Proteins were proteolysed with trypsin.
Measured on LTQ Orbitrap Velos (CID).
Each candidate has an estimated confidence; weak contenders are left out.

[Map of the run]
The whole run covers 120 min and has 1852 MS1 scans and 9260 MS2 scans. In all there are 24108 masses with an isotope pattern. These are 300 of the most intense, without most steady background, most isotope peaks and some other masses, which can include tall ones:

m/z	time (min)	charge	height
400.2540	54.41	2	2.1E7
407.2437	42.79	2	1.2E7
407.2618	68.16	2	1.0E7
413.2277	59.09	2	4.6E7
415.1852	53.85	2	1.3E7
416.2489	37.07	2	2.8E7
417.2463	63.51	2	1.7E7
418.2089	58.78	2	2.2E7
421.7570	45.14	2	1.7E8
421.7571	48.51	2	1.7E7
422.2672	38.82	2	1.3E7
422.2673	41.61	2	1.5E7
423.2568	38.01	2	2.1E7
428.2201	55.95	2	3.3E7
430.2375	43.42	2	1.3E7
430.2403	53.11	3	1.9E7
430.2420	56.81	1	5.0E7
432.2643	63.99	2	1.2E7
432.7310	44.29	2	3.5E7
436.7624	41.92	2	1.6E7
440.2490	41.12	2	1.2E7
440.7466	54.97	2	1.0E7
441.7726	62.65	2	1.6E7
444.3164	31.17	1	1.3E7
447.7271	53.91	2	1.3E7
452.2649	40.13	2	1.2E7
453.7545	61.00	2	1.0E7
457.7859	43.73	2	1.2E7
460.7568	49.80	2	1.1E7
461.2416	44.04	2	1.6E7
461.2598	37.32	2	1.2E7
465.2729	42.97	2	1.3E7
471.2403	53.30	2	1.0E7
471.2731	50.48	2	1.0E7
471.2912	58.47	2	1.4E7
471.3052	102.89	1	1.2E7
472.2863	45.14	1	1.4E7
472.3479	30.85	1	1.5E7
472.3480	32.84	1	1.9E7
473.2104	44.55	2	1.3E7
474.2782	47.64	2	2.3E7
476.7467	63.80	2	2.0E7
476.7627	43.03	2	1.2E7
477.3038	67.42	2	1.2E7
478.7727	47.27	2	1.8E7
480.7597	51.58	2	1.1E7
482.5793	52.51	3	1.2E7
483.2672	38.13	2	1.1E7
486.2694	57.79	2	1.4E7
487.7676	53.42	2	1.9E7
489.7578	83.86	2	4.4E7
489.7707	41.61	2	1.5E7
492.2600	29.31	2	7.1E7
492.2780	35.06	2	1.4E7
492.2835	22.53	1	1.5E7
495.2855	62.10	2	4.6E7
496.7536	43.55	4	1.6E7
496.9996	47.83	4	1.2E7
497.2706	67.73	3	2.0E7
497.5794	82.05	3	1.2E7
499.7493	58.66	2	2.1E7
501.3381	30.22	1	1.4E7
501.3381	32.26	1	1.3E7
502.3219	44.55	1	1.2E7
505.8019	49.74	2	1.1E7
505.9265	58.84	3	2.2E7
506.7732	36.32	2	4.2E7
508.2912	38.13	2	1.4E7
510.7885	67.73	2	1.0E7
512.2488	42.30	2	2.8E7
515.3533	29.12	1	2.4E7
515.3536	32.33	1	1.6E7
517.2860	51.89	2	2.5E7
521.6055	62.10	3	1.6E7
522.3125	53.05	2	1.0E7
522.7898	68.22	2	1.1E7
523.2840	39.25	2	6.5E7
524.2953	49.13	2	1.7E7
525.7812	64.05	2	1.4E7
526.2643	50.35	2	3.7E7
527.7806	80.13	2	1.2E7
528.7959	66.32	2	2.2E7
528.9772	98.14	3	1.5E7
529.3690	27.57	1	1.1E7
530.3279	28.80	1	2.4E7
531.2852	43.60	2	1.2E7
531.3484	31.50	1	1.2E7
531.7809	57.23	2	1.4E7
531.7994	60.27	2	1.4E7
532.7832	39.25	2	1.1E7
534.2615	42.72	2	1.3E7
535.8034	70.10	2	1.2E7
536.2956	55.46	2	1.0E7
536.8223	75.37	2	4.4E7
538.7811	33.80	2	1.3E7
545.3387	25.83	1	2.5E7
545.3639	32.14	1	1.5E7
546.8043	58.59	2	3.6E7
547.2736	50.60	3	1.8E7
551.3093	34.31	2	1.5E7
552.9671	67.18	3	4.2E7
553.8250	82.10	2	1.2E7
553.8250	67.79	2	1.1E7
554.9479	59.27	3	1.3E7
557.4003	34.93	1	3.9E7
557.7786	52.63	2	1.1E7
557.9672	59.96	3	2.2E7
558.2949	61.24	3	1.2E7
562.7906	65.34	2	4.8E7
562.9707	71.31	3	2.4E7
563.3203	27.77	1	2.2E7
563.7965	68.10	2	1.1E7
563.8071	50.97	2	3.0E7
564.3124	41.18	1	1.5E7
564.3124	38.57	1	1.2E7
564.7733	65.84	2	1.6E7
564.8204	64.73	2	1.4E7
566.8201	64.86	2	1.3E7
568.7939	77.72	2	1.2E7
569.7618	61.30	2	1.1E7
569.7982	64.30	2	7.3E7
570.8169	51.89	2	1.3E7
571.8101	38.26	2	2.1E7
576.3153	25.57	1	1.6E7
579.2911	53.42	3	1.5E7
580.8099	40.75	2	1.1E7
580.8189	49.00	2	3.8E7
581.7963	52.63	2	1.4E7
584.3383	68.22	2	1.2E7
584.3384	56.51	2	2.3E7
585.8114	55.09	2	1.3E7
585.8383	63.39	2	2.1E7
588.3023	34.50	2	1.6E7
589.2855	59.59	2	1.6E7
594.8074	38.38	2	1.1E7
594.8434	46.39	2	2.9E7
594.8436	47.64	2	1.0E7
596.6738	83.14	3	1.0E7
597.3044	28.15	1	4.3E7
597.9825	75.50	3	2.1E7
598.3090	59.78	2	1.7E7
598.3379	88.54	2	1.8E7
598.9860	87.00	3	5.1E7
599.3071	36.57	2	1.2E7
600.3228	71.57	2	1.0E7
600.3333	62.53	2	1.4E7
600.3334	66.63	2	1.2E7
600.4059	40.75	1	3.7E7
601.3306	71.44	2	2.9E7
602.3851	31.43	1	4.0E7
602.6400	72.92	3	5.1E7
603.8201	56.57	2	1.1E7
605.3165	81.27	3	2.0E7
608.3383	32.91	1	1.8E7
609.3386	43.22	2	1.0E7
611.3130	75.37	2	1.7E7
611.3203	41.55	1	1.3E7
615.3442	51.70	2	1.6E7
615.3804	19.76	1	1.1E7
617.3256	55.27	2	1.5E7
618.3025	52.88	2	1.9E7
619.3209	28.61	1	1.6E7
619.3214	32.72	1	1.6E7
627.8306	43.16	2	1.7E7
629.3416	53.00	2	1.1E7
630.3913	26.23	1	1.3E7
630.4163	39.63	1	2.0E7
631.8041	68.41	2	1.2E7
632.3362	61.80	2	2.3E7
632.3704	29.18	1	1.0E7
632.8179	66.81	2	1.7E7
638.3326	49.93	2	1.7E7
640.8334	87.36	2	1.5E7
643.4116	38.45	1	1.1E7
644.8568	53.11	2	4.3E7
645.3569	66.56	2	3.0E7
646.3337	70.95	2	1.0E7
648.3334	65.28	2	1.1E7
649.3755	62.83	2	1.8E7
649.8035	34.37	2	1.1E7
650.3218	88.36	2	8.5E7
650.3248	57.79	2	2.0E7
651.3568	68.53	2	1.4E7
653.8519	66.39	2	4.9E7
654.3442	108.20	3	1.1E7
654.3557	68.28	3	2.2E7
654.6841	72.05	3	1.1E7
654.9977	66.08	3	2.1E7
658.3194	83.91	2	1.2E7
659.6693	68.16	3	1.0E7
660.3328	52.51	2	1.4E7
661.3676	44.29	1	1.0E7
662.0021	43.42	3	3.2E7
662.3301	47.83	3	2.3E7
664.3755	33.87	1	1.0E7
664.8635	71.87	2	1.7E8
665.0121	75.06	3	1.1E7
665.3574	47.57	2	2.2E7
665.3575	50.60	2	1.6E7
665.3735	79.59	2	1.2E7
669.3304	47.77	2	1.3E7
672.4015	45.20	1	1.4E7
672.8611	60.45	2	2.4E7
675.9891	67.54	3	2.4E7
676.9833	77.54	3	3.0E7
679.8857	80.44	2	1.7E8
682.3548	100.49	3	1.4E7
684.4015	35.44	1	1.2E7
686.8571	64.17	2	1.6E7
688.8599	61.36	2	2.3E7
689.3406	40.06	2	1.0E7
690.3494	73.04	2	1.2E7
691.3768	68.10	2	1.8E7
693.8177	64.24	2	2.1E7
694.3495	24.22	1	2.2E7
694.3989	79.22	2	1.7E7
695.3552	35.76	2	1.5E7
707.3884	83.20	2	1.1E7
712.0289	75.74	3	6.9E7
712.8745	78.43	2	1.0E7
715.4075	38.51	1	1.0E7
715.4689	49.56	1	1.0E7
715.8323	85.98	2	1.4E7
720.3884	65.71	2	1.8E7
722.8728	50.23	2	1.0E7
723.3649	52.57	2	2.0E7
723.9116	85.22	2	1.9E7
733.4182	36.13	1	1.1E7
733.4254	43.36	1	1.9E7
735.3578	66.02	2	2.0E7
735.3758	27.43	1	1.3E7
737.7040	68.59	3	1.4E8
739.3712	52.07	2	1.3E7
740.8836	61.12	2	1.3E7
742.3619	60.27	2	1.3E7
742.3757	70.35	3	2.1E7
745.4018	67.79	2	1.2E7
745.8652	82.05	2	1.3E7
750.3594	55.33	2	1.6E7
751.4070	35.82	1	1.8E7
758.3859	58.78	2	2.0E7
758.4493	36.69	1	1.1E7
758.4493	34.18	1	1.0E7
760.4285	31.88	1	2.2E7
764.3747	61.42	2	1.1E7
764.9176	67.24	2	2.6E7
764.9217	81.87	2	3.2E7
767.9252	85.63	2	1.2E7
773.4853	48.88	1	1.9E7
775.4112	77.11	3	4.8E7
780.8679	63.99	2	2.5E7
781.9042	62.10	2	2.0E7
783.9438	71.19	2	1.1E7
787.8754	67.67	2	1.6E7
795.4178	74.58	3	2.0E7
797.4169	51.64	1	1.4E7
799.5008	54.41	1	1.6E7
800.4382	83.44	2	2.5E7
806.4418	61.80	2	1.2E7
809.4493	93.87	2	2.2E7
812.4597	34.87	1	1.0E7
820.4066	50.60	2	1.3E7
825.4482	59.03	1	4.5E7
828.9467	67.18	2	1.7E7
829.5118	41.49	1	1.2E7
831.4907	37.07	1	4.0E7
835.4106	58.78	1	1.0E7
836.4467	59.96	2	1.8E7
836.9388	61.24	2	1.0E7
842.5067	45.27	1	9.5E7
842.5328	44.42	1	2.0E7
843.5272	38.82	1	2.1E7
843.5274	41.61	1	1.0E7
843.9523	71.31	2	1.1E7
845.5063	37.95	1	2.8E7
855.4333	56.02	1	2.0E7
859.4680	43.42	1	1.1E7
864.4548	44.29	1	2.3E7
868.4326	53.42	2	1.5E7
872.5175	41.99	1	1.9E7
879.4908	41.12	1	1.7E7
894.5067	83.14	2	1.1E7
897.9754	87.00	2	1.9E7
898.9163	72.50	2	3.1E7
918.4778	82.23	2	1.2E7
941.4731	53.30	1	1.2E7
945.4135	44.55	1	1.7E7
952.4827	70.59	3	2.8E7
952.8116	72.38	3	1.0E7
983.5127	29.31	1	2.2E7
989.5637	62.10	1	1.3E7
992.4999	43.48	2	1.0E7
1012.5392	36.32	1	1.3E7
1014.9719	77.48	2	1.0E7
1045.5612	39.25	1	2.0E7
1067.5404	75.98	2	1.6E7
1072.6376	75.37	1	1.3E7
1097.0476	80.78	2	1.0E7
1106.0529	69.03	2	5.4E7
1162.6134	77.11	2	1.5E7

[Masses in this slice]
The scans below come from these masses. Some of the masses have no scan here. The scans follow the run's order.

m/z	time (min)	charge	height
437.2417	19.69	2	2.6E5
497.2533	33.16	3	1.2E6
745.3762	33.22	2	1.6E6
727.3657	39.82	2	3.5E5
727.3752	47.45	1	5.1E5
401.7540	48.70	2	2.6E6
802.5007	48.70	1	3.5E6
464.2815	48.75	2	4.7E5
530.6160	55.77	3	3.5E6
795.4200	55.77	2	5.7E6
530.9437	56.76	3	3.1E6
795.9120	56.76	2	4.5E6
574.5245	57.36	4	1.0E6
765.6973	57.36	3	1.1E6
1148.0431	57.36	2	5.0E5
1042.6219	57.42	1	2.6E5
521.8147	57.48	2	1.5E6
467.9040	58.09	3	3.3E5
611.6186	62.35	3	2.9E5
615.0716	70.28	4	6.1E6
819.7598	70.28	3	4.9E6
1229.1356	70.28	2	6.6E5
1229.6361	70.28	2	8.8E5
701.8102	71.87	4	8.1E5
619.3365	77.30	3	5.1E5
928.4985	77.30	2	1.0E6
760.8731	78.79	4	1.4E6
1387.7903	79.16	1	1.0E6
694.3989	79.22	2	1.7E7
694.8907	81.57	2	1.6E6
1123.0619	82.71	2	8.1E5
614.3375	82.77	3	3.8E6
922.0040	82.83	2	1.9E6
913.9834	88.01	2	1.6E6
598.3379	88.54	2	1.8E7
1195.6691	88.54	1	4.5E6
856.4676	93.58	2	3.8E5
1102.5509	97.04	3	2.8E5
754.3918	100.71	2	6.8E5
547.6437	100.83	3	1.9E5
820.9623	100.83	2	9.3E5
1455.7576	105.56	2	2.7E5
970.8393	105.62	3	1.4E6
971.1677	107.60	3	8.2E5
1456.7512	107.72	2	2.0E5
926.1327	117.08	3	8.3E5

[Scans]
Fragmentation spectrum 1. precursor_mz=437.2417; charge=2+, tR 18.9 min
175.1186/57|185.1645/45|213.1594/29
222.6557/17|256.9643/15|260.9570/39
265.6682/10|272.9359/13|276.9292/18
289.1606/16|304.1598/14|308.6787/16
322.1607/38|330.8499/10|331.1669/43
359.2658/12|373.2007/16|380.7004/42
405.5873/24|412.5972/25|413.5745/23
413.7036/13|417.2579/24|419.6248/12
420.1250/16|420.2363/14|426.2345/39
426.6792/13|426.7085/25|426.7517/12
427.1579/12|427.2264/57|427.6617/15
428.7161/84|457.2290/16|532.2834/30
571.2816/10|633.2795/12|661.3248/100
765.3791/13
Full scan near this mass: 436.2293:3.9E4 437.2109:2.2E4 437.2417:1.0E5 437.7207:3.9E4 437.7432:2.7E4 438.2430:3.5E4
Annotated peaks: y1 +R 175.1186; y3 +GG 289.1606; y4 +K 417.2579; y5 +D 532.2834; y6 +E 661.3248; y6^2 331.1669; y7^2 +V 380.7004; b2 +IV 213.1594; b4 +ED 457.2290; y6-18^2 322.1607; a2 185.1645
Candidate peptides: {"IVEDKGGR": "99%"}

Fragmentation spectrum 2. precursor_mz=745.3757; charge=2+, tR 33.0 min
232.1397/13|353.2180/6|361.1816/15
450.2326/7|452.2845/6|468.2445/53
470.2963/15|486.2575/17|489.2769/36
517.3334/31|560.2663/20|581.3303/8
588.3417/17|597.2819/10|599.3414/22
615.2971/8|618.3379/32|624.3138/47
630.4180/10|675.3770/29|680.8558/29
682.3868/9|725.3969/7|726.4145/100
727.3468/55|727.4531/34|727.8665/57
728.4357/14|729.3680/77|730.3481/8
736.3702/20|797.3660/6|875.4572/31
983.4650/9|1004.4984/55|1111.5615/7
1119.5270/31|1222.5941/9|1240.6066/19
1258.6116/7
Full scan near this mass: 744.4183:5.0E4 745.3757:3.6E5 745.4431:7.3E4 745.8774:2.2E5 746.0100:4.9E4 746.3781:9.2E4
Annotated peaks: y2 +GR 232.1397; y3 +E 361.1816; y4 +K 489.2769; y5 +V 588.3417; y6 +S 675.3770; y8 +EA 875.4572; y9 +E 1004.4984; y10 +D 1119.5270; y10^2 560.2663; y11^2 +K 624.3138; y12^2 +L 680.8558; b4 486.2575; b5 +E 615.2971; b11 1258.6116; b3-18 353.2180; b4-18 468.2445; b5-18 597.2819; b7-18 797.3660; b9-18 983.4650; b10-18 1111.5615; b11-18 1240.6066; precursor-18^2 736.3702
Candidate peptides: {"ELKDEEASVKEGR": "99%"}

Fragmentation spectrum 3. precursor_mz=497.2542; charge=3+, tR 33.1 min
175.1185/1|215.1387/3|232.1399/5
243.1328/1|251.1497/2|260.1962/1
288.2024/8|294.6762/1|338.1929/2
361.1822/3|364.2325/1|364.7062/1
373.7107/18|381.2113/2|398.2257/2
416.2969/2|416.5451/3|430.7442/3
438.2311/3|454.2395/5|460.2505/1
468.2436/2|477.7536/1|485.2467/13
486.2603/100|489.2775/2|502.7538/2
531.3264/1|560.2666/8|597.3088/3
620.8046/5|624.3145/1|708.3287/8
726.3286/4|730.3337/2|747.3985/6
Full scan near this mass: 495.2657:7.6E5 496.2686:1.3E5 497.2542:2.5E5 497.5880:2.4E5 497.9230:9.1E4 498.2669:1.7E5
The same neutral mass as scan 2, in a different charge state and at about the same time. Recurring here: that scan's y2, y3, y4, y10^2 and y11^2.
Annotated peaks: y1 +R 175.1185; y2 +G 232.1399; y3 +E 361.1822; y4 +K 489.2775; y5^2 +V 294.6762; y6^2 +S 338.1929; y7^2 +A 373.7107; y8^2 +E 438.2311; y9^2 +E 502.7538; y10^2 +D 560.2666; y11^2 +K 624.3145; y11^3 416.5451; y12^3 +L 454.2395; b2 +EL 243.1328; y7-18^2 364.7062; b4-18 468.2436; b6-18 726.3286; b11-18^2 620.8046; a2 215.1387
Candidate peptides: {"ELKDEEASVKEGR": "99%"}

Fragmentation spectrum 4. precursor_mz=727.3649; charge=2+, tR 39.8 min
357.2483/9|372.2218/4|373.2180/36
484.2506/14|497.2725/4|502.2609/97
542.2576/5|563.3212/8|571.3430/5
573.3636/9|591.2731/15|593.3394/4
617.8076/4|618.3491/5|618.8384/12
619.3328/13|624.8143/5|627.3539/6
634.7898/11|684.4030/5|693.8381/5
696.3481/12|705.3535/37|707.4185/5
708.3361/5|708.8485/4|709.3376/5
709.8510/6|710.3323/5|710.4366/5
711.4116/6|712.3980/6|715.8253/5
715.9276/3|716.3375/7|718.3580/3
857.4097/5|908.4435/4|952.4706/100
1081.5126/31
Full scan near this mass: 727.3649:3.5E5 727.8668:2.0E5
Annotated peaks: y3 +PTR 373.2180; y4 +E 502.2609; b8 952.4706; b9 +E 1081.5126; y4-18 484.2506; y7-17 857.4097; y10-17^2 617.8076; precursor-18^2 718.3580
Candidate peptides: {"TTYTIRTDEPTR": "50%", "something unlisted": "50%"}

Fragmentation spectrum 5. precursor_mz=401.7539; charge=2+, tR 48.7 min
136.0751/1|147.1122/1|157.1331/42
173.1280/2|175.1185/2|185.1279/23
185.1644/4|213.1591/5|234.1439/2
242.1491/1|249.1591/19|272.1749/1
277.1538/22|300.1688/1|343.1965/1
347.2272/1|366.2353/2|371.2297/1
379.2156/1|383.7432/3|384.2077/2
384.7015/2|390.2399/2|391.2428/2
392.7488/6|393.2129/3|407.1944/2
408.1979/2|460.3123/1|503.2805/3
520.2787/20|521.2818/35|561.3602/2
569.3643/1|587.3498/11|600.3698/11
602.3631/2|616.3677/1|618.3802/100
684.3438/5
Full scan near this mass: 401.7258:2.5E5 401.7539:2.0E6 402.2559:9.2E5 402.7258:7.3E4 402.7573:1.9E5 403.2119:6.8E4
Annotated peaks: y1 +K 147.1122; y2 +S 234.1439; y3 +L 347.2272; y4 +I 460.3123; y5 +T 561.3602; y6 +G 618.3802; y7^2 +I 366.2353; b2 +AI 185.1279; b3 +G 242.1491; b4 +T 343.1965; b6 +IL 569.3643; y5-18^2 272.1749; y6-18 600.3698; a2 157.1331; precursor-18^2 392.7488
Candidate peptides: {"AIGTILSK": "99%"}

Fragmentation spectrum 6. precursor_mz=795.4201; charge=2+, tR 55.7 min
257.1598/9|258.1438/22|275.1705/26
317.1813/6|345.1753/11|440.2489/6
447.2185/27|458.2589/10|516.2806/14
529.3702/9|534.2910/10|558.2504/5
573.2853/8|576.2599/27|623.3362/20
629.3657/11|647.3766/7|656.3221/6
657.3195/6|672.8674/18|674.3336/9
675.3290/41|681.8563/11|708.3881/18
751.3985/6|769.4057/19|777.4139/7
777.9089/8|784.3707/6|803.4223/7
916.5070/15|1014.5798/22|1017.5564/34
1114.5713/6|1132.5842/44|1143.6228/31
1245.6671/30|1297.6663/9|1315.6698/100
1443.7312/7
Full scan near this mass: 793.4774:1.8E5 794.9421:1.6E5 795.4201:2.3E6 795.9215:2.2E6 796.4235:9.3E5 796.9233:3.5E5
Annotated peaks: y2 +QK 275.1705; y4 +GD 447.2185; y5 +E 576.2599; y6 +V 675.3290; y7 +K 803.4223; y8 +L 916.5070; y9 +T 1017.5564; y10 +D 1132.5842; y11 +L 1245.6671; y11^2 623.3362; y12^2 +V 672.8674; y13^2 +A 708.3881; b4 345.1753; b5 +L 458.2589; b6 +D 573.2853; b7 +T 674.3336; b10 +LKV 1014.5798; b11 +E 1143.6228; b13 +GD 1315.6698; b14 +Q 1443.7312; y2-18 257.1598; y2-17 258.1438; y5-18 558.2504; y6-18 657.3195; y10-18 1114.5713; b5-18 440.2489; b7-18 656.3221; b8-18 769.4057; b13-18 1297.6663; a4 317.1813
Candidate peptides: {"SSAVLDTLKVEGDQK": "99%"}

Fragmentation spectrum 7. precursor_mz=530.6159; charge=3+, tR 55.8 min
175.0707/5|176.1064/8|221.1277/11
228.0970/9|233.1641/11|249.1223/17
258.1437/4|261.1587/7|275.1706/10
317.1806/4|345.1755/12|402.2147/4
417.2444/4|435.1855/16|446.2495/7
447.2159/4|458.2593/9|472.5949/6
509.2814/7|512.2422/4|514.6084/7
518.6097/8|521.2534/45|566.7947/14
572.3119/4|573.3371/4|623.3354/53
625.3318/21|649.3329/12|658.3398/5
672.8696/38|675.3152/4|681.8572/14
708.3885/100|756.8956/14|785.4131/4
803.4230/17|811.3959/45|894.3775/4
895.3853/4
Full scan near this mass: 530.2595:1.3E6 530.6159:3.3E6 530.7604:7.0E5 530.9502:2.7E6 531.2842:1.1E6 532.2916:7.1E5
Same neutral mass as scan 6, at another charge and at about the same time. Shared peaks include that scan's b4, b5, y2, y4, y7, y11^2, y12^2 and y13^2.
Annotated peaks: y2 +QK 275.1706; y4 +GD 447.2159; y7 +KVE 803.4230; y7^2 402.2147; y9^2 +TL 509.2814; y10^2 +D 566.7947; y11^2 +L 623.3354; y12^2 +V 672.8696; y13^2 +A 708.3885; y13^3 472.5949; b2 +SS 175.0707; b4 +AV 345.1755; b5 +L 458.2593; b11^2 572.3119; b13^2 +GD 658.3398; y2-17 258.1437; y7-18 785.4131; b3-18 228.0970; b13-18^2 649.3329; a4 317.1806
Candidate peptides: {"SSAVLDTLKVEGDQK": "99%"}

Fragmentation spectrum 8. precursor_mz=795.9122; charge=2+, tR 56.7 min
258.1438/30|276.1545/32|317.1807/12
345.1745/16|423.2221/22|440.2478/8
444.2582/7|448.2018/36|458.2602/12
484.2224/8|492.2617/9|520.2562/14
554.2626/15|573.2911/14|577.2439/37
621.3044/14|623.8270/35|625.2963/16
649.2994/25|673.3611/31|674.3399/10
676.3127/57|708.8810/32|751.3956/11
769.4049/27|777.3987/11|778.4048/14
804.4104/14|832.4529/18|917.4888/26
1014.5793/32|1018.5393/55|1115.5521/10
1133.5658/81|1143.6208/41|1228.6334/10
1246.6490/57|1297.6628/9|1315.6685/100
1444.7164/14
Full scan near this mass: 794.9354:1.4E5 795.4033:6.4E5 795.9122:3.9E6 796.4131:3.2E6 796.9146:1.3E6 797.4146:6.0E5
Against scan 7, the neutral mass is about 0.98 Da heavier. Shared peaks include scan 7's b4 and b5. Moved by the same mass, divided by the ion's charge: that scan's y2 to 276.1545, y4 to 448.2018, y7 to 804.4104, y11^2 to 623.8270, y12^2 to 673.3611.
Annotated peaks: y2 +Q[Deamidated]K 276.1545; y4 +GD 448.2018; y5 +E 577.2439; y6 +V 676.3127; y7 +K 804.4104; y8 +L 917.4888; y9 +T 1018.5393; y10 +D 1133.5658; y11 +L 1246.6490; y11^2 623.8270; y12^2 +V 673.3611; y13^2 +A 708.8810; b4 345.1745; b5 +L 458.2602; b6 +D 573.2911; b7 +T 674.3399; b10 +LKV 1014.5793; b11 +E 1143.6208; b13 +GD 1315.6685; b14 +Q[Deamidated] 1444.7164; y2-18 258.1438; y10-18 1115.5521; y11-18 1228.6334; b5-18 440.2478; b8-18 769.4049; b13-18 1297.6628; a4 317.1807
Candidate peptides: {"SSAVLDTLKVEGDQ[Deamidated]K": "99%"}

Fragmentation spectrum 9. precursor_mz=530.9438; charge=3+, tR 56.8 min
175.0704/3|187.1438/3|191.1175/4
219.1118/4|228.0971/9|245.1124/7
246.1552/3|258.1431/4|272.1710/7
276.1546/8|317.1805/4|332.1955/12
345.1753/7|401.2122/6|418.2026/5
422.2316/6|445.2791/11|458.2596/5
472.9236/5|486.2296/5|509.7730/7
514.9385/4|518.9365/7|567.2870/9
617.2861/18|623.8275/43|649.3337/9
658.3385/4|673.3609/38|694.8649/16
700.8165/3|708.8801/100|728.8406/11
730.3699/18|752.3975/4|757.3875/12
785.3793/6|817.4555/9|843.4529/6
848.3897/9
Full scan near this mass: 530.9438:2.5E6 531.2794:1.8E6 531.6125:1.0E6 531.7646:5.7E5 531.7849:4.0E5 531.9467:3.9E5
The same neutral mass as scan 8, in a different charge state and at about the same time. Shared peaks include scan 8's b4, b5, y2, y11^2, y12^2 and y13^2.
Annotated peaks: y2 +Q[Deamidated]K 276.1546; y9^2 509.7730; y10^2 +D 567.2870; y11^2 +L 623.8275; y12^2 +V 673.3609; y13^2 +A 708.8801; y13^3 472.9236; y14^2 +S 752.3975; b2 +SS 175.0704; b4 +AV 345.1753; b5 +L 458.2596; b13^2 658.3385; y2-18 258.1431; b3-18 228.0971; b13-18^2 649.3337; a4 317.1805
Candidate peptides: {"SSAVLDTLKVEGDQ[Deamidated]K": "99%"}

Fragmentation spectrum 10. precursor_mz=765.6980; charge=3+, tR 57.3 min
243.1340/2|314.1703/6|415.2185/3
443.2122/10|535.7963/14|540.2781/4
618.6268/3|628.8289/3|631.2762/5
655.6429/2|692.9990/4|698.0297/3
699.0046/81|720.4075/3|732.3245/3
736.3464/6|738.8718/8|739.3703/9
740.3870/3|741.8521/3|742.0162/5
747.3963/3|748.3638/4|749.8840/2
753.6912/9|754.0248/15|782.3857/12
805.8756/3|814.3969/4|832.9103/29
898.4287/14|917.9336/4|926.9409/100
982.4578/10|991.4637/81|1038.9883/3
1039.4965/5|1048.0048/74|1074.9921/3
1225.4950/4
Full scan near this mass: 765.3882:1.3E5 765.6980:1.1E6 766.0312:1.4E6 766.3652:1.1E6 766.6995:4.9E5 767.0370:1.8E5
Annotated peaks: y6 814.3969; y8^2 +KK 535.7963; y10^2 +AD 628.8289; y12^2 +GY 738.8718; y13^2 +S 782.3857; y14^2 +T 832.9103; y15^2 +M 898.4287; y16^2 +G 926.9409; y17^2 +E 991.4637; y18^2 +I 1048.0048; y18^3 699.0046; y19^3 +E 742.0162; b3 +AEI 314.1703; b4 +E 443.2122; b6 +GM 631.2762; b7 +T 732.3245; b12 1225.4950; b15^2 +KKE 805.8756; b19^2 1074.9921; y16-18^2 917.9336; y17-18^2 982.4578; y18-17^2 1039.4965; a4 415.2185; int EI 243.1340; y12^2+i 739.3703
Candidate peptides: {"AEIEGMTSGYADKKEYFVEK": "99%"}

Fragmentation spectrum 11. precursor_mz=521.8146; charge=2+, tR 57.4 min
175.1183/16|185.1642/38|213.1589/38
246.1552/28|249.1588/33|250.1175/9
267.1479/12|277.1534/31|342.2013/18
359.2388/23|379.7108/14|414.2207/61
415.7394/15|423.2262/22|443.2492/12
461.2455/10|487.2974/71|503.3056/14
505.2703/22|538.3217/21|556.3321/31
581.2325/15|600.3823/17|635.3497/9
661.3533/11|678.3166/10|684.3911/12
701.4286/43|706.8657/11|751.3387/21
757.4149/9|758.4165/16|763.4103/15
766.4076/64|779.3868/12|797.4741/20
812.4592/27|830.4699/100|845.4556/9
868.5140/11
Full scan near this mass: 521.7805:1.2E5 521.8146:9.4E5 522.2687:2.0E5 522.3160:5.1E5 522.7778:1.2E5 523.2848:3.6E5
Annotated peaks: y1 +R 175.1183; y2 +A 246.1552; y3 +L 359.2388; y4 +Q 487.2974; y5 +I 600.3823; y6 +T 701.4286; y7 +E 830.4699; y7^2 415.7394; b2 +VL 213.1589; b3 +E 342.2013; b4 +T 443.2492; b5 +I 556.3321; b6 +Q 684.3911; b7 +L 797.4741; b8 +A 868.5140; y7-18 812.4592; b5-18 538.3217; a2 185.1642
Candidate peptides: {"VLETIQLAR": "99%"}

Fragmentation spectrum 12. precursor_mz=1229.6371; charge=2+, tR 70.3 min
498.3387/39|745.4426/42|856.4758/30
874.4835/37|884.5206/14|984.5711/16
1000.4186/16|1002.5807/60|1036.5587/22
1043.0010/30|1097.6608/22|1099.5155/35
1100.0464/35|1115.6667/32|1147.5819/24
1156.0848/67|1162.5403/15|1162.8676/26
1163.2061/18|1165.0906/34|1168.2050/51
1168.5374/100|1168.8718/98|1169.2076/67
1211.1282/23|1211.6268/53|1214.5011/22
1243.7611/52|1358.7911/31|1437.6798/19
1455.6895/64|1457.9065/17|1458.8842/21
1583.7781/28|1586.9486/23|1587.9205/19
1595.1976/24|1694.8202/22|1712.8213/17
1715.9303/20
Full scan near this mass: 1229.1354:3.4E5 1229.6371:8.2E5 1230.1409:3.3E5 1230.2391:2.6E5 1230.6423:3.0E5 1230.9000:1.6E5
Annotated peaks: y7 745.4426; y8 +E 874.4835; y9 +K 1002.5807; y10 +I 1115.6667; y11 +K 1243.7611; y12 +D 1358.7911; y15 +EEV 1715.9303; y18^2 +INE 1036.5587; y20^2 +QE 1165.0906; b9 1000.4186; b11 +VD 1214.5011; b13 +KI 1455.6895; b14 +K 1583.7781; b15 +E 1712.8213; b19^2 1043.0010; b21^2 +II 1156.0848; y8-18 856.4758; y9-18 984.5711; y10-18 1097.6608; b13-18 1437.6798; b15-18 1694.8202; b21-17^2 1147.5819
Candidate peptides: {"AGQEINEEEVDKIKESGIDIIK at M+1": "99%"}

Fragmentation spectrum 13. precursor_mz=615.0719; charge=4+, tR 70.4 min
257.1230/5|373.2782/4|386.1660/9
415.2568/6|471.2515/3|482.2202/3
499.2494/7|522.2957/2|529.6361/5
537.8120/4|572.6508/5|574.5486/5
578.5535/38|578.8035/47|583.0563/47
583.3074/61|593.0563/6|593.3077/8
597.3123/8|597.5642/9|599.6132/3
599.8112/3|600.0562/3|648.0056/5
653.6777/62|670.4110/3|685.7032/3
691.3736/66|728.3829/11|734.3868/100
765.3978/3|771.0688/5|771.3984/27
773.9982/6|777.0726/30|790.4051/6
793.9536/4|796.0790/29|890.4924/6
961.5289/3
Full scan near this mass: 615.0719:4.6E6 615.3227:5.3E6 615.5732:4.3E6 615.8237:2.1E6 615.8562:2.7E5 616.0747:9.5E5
Annotated peaks: y3 +IIK 373.2782; y11^3 415.2568; y14^2 +EVD 793.9536; y14^3 529.6361; y15^3 +E 572.6508; y17^3 +NE 653.6777; y18^3 +I 691.3736; y19^3 +E 734.3868; y20^3 +Q 777.0726; y20^4 583.0563; y21^3 +G 796.0790; y21^4 597.3123; b3 +AGQ 257.1230; b4 +E 386.1660; b5 +I 499.2494; b5-17 482.2202; a5 471.2515; y20^4+i 583.3074; y21^4+i 597.5642
Candidate peptides: {"AGQEINEEEVDKIKESGIDIIK": "90%"}

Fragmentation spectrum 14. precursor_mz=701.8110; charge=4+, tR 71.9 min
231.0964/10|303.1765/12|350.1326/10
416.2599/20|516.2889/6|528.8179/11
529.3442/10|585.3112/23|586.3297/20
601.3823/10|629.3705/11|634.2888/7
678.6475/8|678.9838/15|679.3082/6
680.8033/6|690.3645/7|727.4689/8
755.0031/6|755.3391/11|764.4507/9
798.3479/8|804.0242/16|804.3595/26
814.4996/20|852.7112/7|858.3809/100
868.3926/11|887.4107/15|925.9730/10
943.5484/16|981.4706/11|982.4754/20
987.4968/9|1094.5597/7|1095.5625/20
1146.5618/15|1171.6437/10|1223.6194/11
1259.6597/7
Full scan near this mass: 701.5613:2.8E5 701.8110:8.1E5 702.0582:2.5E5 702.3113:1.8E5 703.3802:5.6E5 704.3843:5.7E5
Annotated peaks: y15^2 887.4107; y17^3 +PY 678.6475; y19^3 +DN 755.0031; y20^3 +F 804.0242; y21^3 +Y 858.3809; b2 +TE 231.0964; y17^3+i 678.9838; y19^3+i 755.3391; y20^3+i 804.3595
Candidate peptides: {"TEYFDNPYDFYQEHTHADIQAAK at M+1": "45%", "something unlisted": "55%"}

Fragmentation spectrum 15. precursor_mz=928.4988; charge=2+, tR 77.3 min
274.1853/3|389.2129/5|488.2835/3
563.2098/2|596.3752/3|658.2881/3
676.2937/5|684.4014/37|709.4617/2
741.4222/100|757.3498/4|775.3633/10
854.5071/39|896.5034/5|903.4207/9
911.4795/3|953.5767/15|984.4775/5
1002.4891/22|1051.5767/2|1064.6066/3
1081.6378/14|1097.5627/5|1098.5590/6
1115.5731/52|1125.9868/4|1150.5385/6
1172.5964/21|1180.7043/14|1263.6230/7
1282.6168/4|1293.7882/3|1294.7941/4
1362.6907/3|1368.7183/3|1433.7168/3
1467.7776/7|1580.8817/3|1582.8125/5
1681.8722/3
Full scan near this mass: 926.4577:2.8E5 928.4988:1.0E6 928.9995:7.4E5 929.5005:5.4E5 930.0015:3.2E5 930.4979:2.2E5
Annotated peaks: y2 +VR 274.1853; y3 +D 389.2129; y4 +V 488.2835; y6 +PV 684.4014; y7 +G 741.4222; y8 +I 854.5071; y9 +V 953.5767; y10 +Q 1081.6378; y11 +V 1180.7043; y12 +I 1293.7882; y15 +TGE 1580.8817; b5 563.2098; b6 +I 676.2937; b7 +V 775.3633; b8 +Q 903.4207; b9 +V 1002.4891; b10 +I 1115.5731; b11 +G 1172.5964; b13 +PV 1368.7183; b14 +V 1467.7776; b15 +D 1582.8125; b16 +V 1681.8722; y10-17 1064.6066; b6-18 658.2881; b7-18 757.3498; b9-18 984.4775; b10-64 1051.5767; b10-18 1097.5627; b10-17 1098.5590; precursor-64^2 896.5034; y12+i 1294.7941
Candidate peptides: {"M[Oxidation]QTGEIVQVIGPVVDVR": "99%"}

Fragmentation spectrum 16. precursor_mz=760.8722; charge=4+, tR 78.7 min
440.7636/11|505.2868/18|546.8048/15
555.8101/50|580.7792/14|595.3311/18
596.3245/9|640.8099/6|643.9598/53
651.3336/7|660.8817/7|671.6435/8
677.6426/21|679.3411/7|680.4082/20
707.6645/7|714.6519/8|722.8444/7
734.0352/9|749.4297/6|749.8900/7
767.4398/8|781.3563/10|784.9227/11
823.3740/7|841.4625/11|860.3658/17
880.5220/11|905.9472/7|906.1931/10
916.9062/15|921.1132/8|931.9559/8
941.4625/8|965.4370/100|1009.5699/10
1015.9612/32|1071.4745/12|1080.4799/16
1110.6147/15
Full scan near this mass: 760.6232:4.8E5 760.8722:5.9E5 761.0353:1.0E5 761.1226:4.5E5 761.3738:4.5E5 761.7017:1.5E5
Annotated peaks: y5 651.3336; y7 +GD 823.3740; y10^2 +SHL 580.7792; y15^2 860.3658; y16^2 +I 916.9062; y17^2 +P 965.4370; y17^3 643.9598; y18^2 +T 1015.9612; y18^3 677.6426; y19^2 +E 1080.4799; b6 680.4082; b7 +S 767.4398; b8 +L 880.5220; b8^2 440.7636; b9 +E 1009.5699; b9^2 505.2868; b10 +T 1110.6147; b10^2 555.8101; b12^2 +PI 660.8817; y19-18^2 1071.4745; b7-18 749.4297; b10-18^2 546.8048; b11-18^2 595.3311; b17-17^2 931.9559
Candidate peptides: {"IAREPISLETPIGEEEDSHLGDFIEDK at M+1": "90%"}

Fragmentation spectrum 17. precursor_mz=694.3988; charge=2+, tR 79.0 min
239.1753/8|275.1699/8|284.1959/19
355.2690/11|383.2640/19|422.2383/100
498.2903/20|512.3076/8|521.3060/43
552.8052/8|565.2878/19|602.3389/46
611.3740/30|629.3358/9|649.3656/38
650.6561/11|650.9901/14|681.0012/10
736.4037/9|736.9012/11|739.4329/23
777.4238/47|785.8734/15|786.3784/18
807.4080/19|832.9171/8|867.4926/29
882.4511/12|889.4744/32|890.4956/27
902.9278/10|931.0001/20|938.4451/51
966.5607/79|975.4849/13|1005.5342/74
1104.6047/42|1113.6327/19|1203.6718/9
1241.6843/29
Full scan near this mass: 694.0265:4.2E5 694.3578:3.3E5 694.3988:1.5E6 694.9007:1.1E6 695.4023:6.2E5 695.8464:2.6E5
Annotated peaks: y2 +QK 275.1699; y3 +F 422.2383; y4 +V 521.3060; y5 +Q 649.3656; y6 +Q 777.4238; y8 +DI 1005.5342; y9 +V 1104.6047; y9^2 552.8052; y10 +V 1203.6718; y10^2 602.3389; b3 +IAV 284.1959; b4 +V 383.2640; b5 +D 498.2903; b6 +I 611.3740; b7 +Q 739.4329; b8 +Q 867.4926; b9 +V 966.5607; b10 +F 1113.6327; b11 +Q 1241.6843; a4 355.2690
Candidate peptides: {"IAVVDIQQVFQK": "99%"}

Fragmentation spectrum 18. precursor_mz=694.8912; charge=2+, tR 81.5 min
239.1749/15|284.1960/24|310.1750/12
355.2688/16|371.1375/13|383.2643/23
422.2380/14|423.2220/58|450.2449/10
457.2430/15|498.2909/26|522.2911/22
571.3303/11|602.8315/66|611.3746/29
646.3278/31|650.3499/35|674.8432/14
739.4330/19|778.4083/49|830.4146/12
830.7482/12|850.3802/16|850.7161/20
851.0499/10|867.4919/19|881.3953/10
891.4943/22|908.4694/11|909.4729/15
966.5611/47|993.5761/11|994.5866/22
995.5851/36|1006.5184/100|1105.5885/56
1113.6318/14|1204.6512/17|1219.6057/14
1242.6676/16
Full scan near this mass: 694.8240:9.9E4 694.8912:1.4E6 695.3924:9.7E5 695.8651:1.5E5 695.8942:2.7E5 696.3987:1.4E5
Relative to scan 17, this peptide measures about 0.98 Da heavier. The peaks in common include that scan's b3, b4, b5, b6, b7, b8, b9 and b10. Shifted by that mass: scan 17's b11 to 1242.6676, y3 to 423.2220, y4 to 522.2911, y5 to 650.3499, y6 to 778.4083.
Annotated peaks: y3 +FQ[Deamidated]K 423.2220; y4 +V 522.2911; y5 +Q 650.3499; y6 +Q 778.4083; y7 +I 891.4943; y8 +D 1006.5184; y9 +V 1105.5885; y10 +V 1204.6512; y10^2 602.8315; b3 +IAV 284.1960; b4 +V 383.2643; b5 +D 498.2909; b6 +I 611.3746; b7 +Q 739.4330; b8 +Q 867.4919; b9 +V 966.5611; b10 +F 1113.6318; b11 +Q[Deamidated] 1242.6676; a4 355.2688
Candidate peptides: {"IAVVDIQQVFQ[Deamidated]K": "95%"}

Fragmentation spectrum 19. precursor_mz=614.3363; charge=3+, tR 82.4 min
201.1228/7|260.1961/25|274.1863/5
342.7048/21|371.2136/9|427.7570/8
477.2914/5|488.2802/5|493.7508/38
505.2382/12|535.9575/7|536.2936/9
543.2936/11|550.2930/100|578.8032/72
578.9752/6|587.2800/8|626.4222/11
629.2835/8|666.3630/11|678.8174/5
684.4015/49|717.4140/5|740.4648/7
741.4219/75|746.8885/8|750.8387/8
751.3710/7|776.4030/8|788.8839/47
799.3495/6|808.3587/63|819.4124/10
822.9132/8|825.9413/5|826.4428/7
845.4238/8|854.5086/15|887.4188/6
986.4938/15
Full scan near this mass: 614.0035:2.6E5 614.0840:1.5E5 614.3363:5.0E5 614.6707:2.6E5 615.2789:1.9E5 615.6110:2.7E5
Annotated peaks: y2 +VR 274.1863; y4 +VD 488.2802; y6 +PV 684.4015; y6^2 342.7048; y7 +G 741.4219; y7^2 371.2136; y8 +I 854.5086; y8^2 427.7570; y9^2 +V 477.2914; b8 887.4188; b9 +V 986.4938
Candidate peptides: {"MQTGEIVQVIGPVVDVR at M+1": "90%"}

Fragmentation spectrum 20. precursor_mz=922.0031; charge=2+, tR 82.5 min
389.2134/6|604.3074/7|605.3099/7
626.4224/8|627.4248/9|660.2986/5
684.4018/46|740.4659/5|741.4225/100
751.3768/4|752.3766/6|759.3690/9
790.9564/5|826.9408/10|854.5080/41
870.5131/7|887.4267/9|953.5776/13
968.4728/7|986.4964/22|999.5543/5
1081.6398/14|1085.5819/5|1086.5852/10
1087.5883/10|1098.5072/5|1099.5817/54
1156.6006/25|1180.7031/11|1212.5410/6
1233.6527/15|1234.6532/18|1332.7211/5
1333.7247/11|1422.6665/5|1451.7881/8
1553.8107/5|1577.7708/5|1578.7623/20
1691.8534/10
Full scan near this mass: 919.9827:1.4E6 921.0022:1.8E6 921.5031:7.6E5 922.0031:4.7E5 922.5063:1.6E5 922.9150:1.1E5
Annotated peaks: y3 +DVR 389.2134; y6 +PVV 684.4018; y7 +G 741.4225; y8 +I 854.5080; y9 +V 953.5776; y10 +Q 1081.6398; y11 +V 1180.7031; y15^2 790.9564; b6 660.2986; b7 +V 759.3690; b8 +Q 887.4267; b9 +V 986.4964; b10 +I 1099.5817; b11 +G 1156.6006; b14 +PVV 1451.7881
Candidate peptides: {"MQTGEIVQVIGPVVDVR at M+3": "99%"}

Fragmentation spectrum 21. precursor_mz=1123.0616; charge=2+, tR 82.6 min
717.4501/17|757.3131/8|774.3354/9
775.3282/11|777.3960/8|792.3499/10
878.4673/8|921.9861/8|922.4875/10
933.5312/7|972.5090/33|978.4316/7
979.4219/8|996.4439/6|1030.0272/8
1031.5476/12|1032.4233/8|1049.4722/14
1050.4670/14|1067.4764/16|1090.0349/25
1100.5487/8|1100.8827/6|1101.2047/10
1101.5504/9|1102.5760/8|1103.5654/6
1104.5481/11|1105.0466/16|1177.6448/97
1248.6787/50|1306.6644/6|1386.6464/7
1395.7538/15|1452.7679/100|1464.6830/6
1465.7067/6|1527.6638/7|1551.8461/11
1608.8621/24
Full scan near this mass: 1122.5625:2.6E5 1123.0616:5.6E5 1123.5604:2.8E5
Annotated peaks: y6 717.4501; y8 +TD 933.5312; y10 +PF 1177.6448; y11 +A 1248.6787; y12 +F 1395.7538; y13 +G 1452.7679; y14 +V 1551.8461; y15 +G 1608.8621; y16^2 +F 878.4673; y17^2 +S 921.9861; y18^2 +T 972.5090; y19^2 +D 1030.0272; b8 792.3499; b10 +GF 996.4439; b11 +A 1067.4764; b15 1527.6638; b8-18 774.3354; b8-17 775.3282; b10-18 978.4316; b10-17 979.4219; b11-18 1049.4722; b11-17 1050.4670; y17^2+i 922.4875
Candidate peptides: {"ANDTSFGVGFAPFTDTEKLVK at M+1": "99%"}

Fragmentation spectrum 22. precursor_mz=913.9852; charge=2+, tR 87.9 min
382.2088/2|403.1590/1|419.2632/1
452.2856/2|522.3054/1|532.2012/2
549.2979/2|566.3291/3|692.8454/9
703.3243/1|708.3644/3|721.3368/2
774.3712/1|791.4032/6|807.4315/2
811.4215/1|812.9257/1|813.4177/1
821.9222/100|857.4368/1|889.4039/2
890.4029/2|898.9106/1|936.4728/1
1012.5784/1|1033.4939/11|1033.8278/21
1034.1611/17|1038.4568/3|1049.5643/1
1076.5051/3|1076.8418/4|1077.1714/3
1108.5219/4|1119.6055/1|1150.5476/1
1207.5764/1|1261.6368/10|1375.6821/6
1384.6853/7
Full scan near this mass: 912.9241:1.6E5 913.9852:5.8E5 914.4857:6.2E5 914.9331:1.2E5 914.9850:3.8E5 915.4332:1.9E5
Annotated peaks: y4 522.3054; y6 +GE 708.3644; y7 +V 807.4315; y8 +E 936.4728; y9 +L 1049.5643; y11 +PD 1261.6368; y12 +N 1375.6821; y15^2 +PGI 821.9222; y16^2 +A 857.4368; b5 452.2856; b6 +N 566.3291; b11 1119.6055; y15-18^2 812.9257; y15-17^2 813.4177; b6-17 549.2979; int PGIN 382.2088
Candidate peptides: {"LAPGINPDLEVGEFLSR": "99%"}

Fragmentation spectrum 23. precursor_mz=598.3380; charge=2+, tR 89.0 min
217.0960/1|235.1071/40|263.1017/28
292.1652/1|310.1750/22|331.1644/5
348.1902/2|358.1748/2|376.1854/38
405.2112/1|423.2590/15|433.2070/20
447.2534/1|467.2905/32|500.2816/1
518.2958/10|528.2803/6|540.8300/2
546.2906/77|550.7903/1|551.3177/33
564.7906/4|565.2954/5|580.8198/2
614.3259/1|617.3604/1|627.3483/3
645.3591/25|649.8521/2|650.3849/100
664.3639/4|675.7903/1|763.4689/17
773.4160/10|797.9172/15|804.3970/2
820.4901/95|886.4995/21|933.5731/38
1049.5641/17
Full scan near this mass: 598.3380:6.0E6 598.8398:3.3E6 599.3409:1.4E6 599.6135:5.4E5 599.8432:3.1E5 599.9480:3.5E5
Annotated peaks: y2 +YK 310.1750; y3 +I 423.2590; y4 +Q 551.3177; y5 +V 650.3849; y6 +I 763.4689; y7 +G 820.4901; y8 +L 933.5731; y8^2 467.2905; y9^2 +F 540.8300; b2 +DF 263.1017; b3 +L 376.1854; b4 +G 433.2070; b5 +I 546.2906; b6 +V 645.3591; b7 +Q 773.4160; b8 +I 886.4995; b9 +Y 1049.5641; y2-18 292.1652; b3-18 358.1748; b5-18 528.2803; b6-18 627.3483; a2 235.1071; a3 348.1902; a4 405.2112; a5 518.2958; a6 617.3604
Candidate peptides: {"DFLGIVQIYK": "99%"}

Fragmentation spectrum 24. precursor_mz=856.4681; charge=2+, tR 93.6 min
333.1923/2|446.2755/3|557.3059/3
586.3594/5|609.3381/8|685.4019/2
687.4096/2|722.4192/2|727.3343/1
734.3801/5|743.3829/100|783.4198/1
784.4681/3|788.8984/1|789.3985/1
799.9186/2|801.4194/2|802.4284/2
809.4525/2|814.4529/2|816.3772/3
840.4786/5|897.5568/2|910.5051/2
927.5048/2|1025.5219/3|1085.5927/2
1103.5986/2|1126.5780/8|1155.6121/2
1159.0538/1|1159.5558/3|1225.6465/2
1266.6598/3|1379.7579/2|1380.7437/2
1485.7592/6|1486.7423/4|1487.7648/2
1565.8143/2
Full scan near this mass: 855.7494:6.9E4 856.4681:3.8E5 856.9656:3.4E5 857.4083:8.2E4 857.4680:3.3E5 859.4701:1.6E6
Annotated peaks: y2 +WK 333.1923; y3 +L 446.2755; y4 +Y 609.3381; y5 +L 722.4192; y6 +S 809.4525; y7 +T 910.5051; y8 +D 1025.5219; y9 +T 1126.5780; y10 +V 1225.6465; y12 +PY 1485.7592; y12^2 743.3829; y13^2 +L 799.9186; b5 586.3594; b6 +T 687.4096; b7 +D 802.4284; b10 +TSL 1103.5986; b11 +Y 1266.6598; b12 +L 1379.7579; b13 +W 1565.8143; y12-18^2 734.3801; b10-18 1085.5927
Candidate peptides: {"ILPYVTDTSLYLWK": "99%"}

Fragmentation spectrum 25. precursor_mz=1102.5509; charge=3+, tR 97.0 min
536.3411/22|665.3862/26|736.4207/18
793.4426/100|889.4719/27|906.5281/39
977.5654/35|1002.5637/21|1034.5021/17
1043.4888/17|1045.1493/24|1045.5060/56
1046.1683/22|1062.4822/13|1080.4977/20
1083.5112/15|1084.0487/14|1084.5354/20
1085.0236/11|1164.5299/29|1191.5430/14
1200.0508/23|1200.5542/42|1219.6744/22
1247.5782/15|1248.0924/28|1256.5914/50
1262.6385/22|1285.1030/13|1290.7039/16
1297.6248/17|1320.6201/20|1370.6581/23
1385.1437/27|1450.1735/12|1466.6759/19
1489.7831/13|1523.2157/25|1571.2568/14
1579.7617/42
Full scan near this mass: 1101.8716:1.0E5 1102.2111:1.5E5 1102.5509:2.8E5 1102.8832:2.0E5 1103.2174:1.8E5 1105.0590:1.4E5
Annotated peaks: y4 536.3411; y5 +E 665.3862; y6 +A 736.4207; y7 +G 793.4426; y8 +L 906.5281; y9 +A 977.5654; y11 +NQ 1219.6744; y12 +A 1290.7039; b24-17^2 1247.5782
Candidate peptides: {"LIN[Deamidated]LASAEGHPAQVMDMSFANQALGAEYIIK at M+2": "65%", "LINLASAEGHPAQ[Deamidated]VMDMSFANQALGAEYIIK at M+2": "20%", "LINLASAEGHPAQVMDMSFANQALGAEYIIK at M+3": "5%"}

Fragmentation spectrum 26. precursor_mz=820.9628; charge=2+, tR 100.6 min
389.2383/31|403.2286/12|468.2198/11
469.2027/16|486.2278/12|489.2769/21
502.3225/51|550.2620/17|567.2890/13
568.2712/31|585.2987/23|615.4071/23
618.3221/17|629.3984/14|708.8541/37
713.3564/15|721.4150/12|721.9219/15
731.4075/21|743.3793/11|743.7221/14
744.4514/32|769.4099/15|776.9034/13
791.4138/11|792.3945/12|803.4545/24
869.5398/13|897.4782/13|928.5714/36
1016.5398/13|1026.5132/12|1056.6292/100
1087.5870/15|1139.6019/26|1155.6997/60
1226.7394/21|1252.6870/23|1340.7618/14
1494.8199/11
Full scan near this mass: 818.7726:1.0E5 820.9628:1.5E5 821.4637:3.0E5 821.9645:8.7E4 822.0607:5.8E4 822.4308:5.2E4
Annotated peaks: y3 +LEK 389.2383; y4 +L 502.3225; y5 +I 615.4071; y6 +E 744.4514; y8 +IA 928.5714; y9 +Q 1056.6292; y10 +V 1155.6997; y11 +A 1226.7394; y13^2 +TN 721.4150; b6 486.2278; b7 +V 585.2987; b8 +Q 713.3564; b10 +IA 897.4782; b11 +E 1026.5132; b12 +I 1139.6019; b13 +L 1252.6870; b15 +LE 1494.8199; b6-18 468.2198; b6-17 469.2027; b7-18 567.2890; b7-17 568.2712; y13^2+i 721.9219
Candidate peptides: {"GAATNAVQIAEILLEK": "99%"}

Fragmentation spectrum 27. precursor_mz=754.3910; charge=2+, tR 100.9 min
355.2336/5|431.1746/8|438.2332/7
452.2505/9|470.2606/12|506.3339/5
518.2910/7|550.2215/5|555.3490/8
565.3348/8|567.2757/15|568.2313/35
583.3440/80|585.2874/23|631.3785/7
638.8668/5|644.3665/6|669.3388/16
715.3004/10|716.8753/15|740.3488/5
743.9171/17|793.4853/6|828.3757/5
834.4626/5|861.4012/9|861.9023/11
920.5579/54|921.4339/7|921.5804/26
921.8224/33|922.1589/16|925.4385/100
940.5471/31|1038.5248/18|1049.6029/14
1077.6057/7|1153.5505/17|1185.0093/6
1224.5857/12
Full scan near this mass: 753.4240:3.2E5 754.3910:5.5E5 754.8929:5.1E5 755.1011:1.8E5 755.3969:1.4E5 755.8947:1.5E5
Annotated peaks: y4 431.1746; y5 +H 568.2313; y6 +F 715.3004; y8 +PL 925.4385; y9 +L 1038.5248; y10 +D 1153.5505; y11 +A 1224.5857; y12^2 +L 669.3388; b4 355.2336; b5 +D 470.2606; b6 +L 583.3440; b8 +PL 793.4853; b9 +F 940.5471; b10 +H 1077.6057; b13^2 +PQ[Deamidated]E 716.8753; y5-18 550.2215; b5-18 452.2505; b6-18 565.3348; a6 555.3490
Candidate peptides: {"GLLADLPLFHPQ[Deamidated]EG": "95%"}

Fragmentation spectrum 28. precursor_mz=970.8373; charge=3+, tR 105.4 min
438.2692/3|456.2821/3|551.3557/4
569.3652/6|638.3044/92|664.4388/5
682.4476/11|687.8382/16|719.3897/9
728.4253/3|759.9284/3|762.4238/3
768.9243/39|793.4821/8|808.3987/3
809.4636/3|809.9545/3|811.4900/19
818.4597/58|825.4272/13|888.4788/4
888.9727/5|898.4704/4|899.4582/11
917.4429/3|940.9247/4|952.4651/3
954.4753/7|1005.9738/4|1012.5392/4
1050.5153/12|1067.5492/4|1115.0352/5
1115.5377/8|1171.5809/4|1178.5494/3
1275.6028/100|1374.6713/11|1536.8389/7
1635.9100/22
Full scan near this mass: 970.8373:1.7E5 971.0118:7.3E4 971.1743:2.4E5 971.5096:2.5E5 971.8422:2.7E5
Annotated peaks: y10 1178.5494; y11 +P 1275.6028; y11^2 638.3044; y12 +V 1374.6713; y12^2 687.8382; y20^2 1050.5153; y21^2 +E 1115.0352; y22^2 +L 1171.5809; b5 456.2821; b6 +I 569.3652; b7 +L 682.4476; b8 +E 811.4900; b16 1536.8389; b17 +V 1635.9100; b5-18 438.2692; b6-18 551.3557; b7-18 664.4388; b8-18 793.4821; y21^2+i 1115.5377
Candidate peptides: {"TVAALILEPVAGNMGVVPPDEEFLMAAR": "90%"}

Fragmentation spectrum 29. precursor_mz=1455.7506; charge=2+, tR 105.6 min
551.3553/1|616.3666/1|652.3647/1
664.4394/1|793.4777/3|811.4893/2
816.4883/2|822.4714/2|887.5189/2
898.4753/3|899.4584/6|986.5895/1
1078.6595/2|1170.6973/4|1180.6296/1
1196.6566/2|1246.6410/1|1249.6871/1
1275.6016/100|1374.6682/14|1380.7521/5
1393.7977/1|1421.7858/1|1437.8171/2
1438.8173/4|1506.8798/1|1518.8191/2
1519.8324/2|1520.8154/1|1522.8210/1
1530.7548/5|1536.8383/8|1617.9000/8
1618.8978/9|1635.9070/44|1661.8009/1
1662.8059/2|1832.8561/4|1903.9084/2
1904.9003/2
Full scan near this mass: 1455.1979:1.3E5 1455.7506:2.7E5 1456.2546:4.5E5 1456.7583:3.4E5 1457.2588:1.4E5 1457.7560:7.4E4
The same neutral mass as scan 28, in a different charge state and at about the same time. Recurring here: scan 28's b8, b16, b17, y11 and y12.
Annotated peaks: y11 1275.6016; y12 +V 1374.6682; y14 +GV 1530.7548; y15 +M 1661.8009; y17 +GN 1832.8561; y18 +A 1903.9084; b8 811.4893; b11 +PVA 1078.6595; b14 +GNM 1380.7521; b16 +GV 1536.8383; b17 +V 1635.9070; b6-18 551.3553; b7-18 664.4394; b8-18 793.4777; b16-18 1518.8191; b17-18 1617.9000; b17-17 1618.8978; b16-18+i 1519.8324; y15+i 1662.8059; y18+i 1904.9003
Candidate peptides: {"TVAALILEPVAGNMGVVPPDEEFLMAAR": "90%"}

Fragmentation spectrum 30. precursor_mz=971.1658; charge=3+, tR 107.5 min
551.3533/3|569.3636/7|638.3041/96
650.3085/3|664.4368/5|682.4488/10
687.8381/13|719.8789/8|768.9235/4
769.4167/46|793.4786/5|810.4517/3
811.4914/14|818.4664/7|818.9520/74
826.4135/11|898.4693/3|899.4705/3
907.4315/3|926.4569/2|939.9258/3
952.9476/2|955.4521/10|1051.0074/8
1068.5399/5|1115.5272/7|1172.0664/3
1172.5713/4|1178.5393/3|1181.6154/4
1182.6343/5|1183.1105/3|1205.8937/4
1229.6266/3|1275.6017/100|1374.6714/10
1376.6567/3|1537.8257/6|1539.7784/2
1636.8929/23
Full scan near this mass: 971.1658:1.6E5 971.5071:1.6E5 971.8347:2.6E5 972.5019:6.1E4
Against scan 28, the neutral mass is about 0.99 Da heavier. Recurring here: scan 28's b6, b7, b8, y10, y11, y11^2, y12 and y12^2. Moved by the same mass, divided by the ion's charge: that scan's b16 to 1537.8257, b17 to 1636.8929, y20^2 to 1051.0074, y21^2 to 1115.5272, y22^2 to 1172.0664.
Annotated peaks: y10 1178.5393; y11 +P 1275.6017; y11^2 638.3041; y12 +V 1374.6714; y12^2 687.8381; y18^2 952.9476; y20^2 +PV 1051.0074; y21^2 +E 1115.5272; y22^2 +L 1172.0664; b6 569.3636; b7 +L 682.4488; b8 +E 811.4914; b16 1537.8257; b17 +V 1636.8929; b6-18 551.3533; b7-18 664.4368; b8-18 793.4786; y22^2+i 1172.5713
Candidate peptides: {"TVAALILEPVAGN[Deamidated]MGVVPPDEEFLMAAR": "80%", "something unlisted": "20%"}

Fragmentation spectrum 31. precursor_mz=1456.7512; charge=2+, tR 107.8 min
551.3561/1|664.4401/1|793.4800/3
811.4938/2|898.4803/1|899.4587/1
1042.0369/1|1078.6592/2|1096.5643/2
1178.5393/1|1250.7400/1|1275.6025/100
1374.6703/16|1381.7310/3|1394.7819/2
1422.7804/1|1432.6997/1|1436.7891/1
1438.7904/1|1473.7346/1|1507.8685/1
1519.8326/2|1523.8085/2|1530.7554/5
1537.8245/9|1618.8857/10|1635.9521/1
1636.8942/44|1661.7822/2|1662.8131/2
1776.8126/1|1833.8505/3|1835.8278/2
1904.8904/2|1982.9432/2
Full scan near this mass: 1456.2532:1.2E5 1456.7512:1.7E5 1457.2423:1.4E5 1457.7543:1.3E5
Annotated peaks: y10 1178.5393; y11 +P 1275.6025; y12 +V 1374.6703; y13 +V 1473.7346; y14 +G 1530.7554; y15 +M 1661.7822; y16 +N[Deamidated] 1776.8126; y17 +G 1833.8505; y18 +A 1904.8904; b8 811.4938; b11 +PVA 1078.6592; b14 +GN[Deamidated]M 1381.7310; b16 +GV 1537.8245; b17 +V 1636.8942; b6-18 551.3561; b7-18 664.4401; b8-18 793.4800; b16-18 1519.8326; b17-18 1618.8857
Candidate peptides: {"TVAALILEPVAGN[Deamidated]MGVVPPDEEFLMAAR at M+1": "90%"}

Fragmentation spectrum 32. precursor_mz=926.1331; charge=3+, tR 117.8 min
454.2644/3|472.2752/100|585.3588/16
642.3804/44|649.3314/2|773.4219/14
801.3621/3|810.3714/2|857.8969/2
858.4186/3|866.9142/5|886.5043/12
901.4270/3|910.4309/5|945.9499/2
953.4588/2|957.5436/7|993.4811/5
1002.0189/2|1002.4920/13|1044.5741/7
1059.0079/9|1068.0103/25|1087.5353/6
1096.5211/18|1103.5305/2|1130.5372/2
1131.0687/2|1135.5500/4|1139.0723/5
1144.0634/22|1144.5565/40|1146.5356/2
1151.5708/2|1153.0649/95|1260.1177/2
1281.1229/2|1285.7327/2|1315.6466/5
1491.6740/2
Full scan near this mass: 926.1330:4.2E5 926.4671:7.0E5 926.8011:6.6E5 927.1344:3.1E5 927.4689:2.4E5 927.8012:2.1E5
Annotated peaks: y4 472.2752; y5 +I 585.3588; y6 +G 642.3804; y7 +M 773.4219; y8 +I 886.5043; y9 +A 957.5436; y10 +S 1044.5741; y25^2 1260.1177; b14 1491.6740; b16^2 +GA 810.3714; b17^2 +I 866.9142; b18^2 +S 910.4309; b19^2 +A 945.9499; b20^2 +I 1002.4920; b21^2 +M 1068.0103; b22^2 +G 1096.5211; b23^2 +I 1153.0649; b26^2 +PDL 1315.6466; y4-18 454.2644; b16-18^2 801.3621; b18-18^2 901.4270; b20-18^2 993.4811; b21-18^2 1059.0079; b23-18^2 1144.0634; b23-17^2 1144.5565
Candidate peptides: {"EKADTDLATNMAMVGAISAIMGIPDLK": "90%"}

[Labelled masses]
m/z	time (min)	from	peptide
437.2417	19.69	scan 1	IVEDKGGR
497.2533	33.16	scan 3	ELKDEEASVKEGR
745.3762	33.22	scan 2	ELKDEEASVKEGR
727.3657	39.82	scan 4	TTYTIRTDEPTR (only a guess)
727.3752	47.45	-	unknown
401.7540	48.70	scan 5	AIGTILSK
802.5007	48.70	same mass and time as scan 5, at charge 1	AIGTILSK
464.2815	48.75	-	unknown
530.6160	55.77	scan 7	SSAVLDTLKVEGDQK
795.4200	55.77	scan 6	SSAVLDTLKVEGDQK
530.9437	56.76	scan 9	SSAVLDTLKVEGDQ[Deamidated]K
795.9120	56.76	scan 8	SSAVLDTLKVEGDQ[Deamidated]K
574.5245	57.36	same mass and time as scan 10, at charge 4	AEIEGMTSGYADKKEYFVEK
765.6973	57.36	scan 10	AEIEGMTSGYADKKEYFVEK
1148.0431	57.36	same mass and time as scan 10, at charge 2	AEIEGMTSGYADKKEYFVEK
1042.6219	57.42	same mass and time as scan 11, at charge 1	VLETIQLAR
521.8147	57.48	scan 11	VLETIQLAR
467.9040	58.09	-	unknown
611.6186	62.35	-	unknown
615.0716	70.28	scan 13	AGQEINEEEVDKIKESGIDIIK
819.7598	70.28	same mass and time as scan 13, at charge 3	AGQEINEEEVDKIKESGIDIIK
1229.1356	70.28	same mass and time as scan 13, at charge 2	AGQEINEEEVDKIKESGIDIIK
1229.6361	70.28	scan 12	AGQEINEEEVDKIKESGIDIIK at M+1
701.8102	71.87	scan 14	TEYFDNPYDFYQEHTHADIQAAK at M+1 (only a guess)
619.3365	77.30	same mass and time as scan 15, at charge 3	M[Oxidation]QTGEIVQVIGPVVDVR
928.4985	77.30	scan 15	M[Oxidation]QTGEIVQVIGPVVDVR
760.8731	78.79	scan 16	IAREPISLETPIGEEEDSHLGDFIEDK at M+1
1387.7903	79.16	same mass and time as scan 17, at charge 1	IAVVDIQQVFQK
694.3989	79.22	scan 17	IAVVDIQQVFQK
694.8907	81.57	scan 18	IAVVDIQQVFQ[Deamidated]K
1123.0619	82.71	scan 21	ANDTSFGVGFAPFTDTEKLVK at M+1
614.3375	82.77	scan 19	MQTGEIVQVIGPVVDVR at M+1
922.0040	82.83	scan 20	MQTGEIVQVIGPVVDVR at M+3
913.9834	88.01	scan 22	LAPGINPDLEVGEFLSR
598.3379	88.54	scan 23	DFLGIVQIYK
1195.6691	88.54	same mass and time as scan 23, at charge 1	DFLGIVQIYK
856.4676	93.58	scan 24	ILPYVTDTSLYLWK
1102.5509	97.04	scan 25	LIN[Deamidated]LASAEGHPAQVMDMSFANQALGAEYIIK at M+2 (uncertain)
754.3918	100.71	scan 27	GLLADLPLFHPQ[Deamidated]EG
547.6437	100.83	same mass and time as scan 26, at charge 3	GAATNAVQIAEILLEK
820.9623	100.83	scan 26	GAATNAVQIAEILLEK
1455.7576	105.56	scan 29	TVAALILEPVAGNMGVVPPDEEFLMAAR
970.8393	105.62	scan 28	TVAALILEPVAGNMGVVPPDEEFLMAAR
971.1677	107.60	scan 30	TVAALILEPVAGN[Deamidated]MGVVPPDEEFLMAAR (uncertain)
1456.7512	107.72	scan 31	TVAALILEPVAGN[Deamidated]MGVVPPDEEFLMAAR at M+1
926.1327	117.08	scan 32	EKADTDLATNMAMVGAISAIMGIPDLK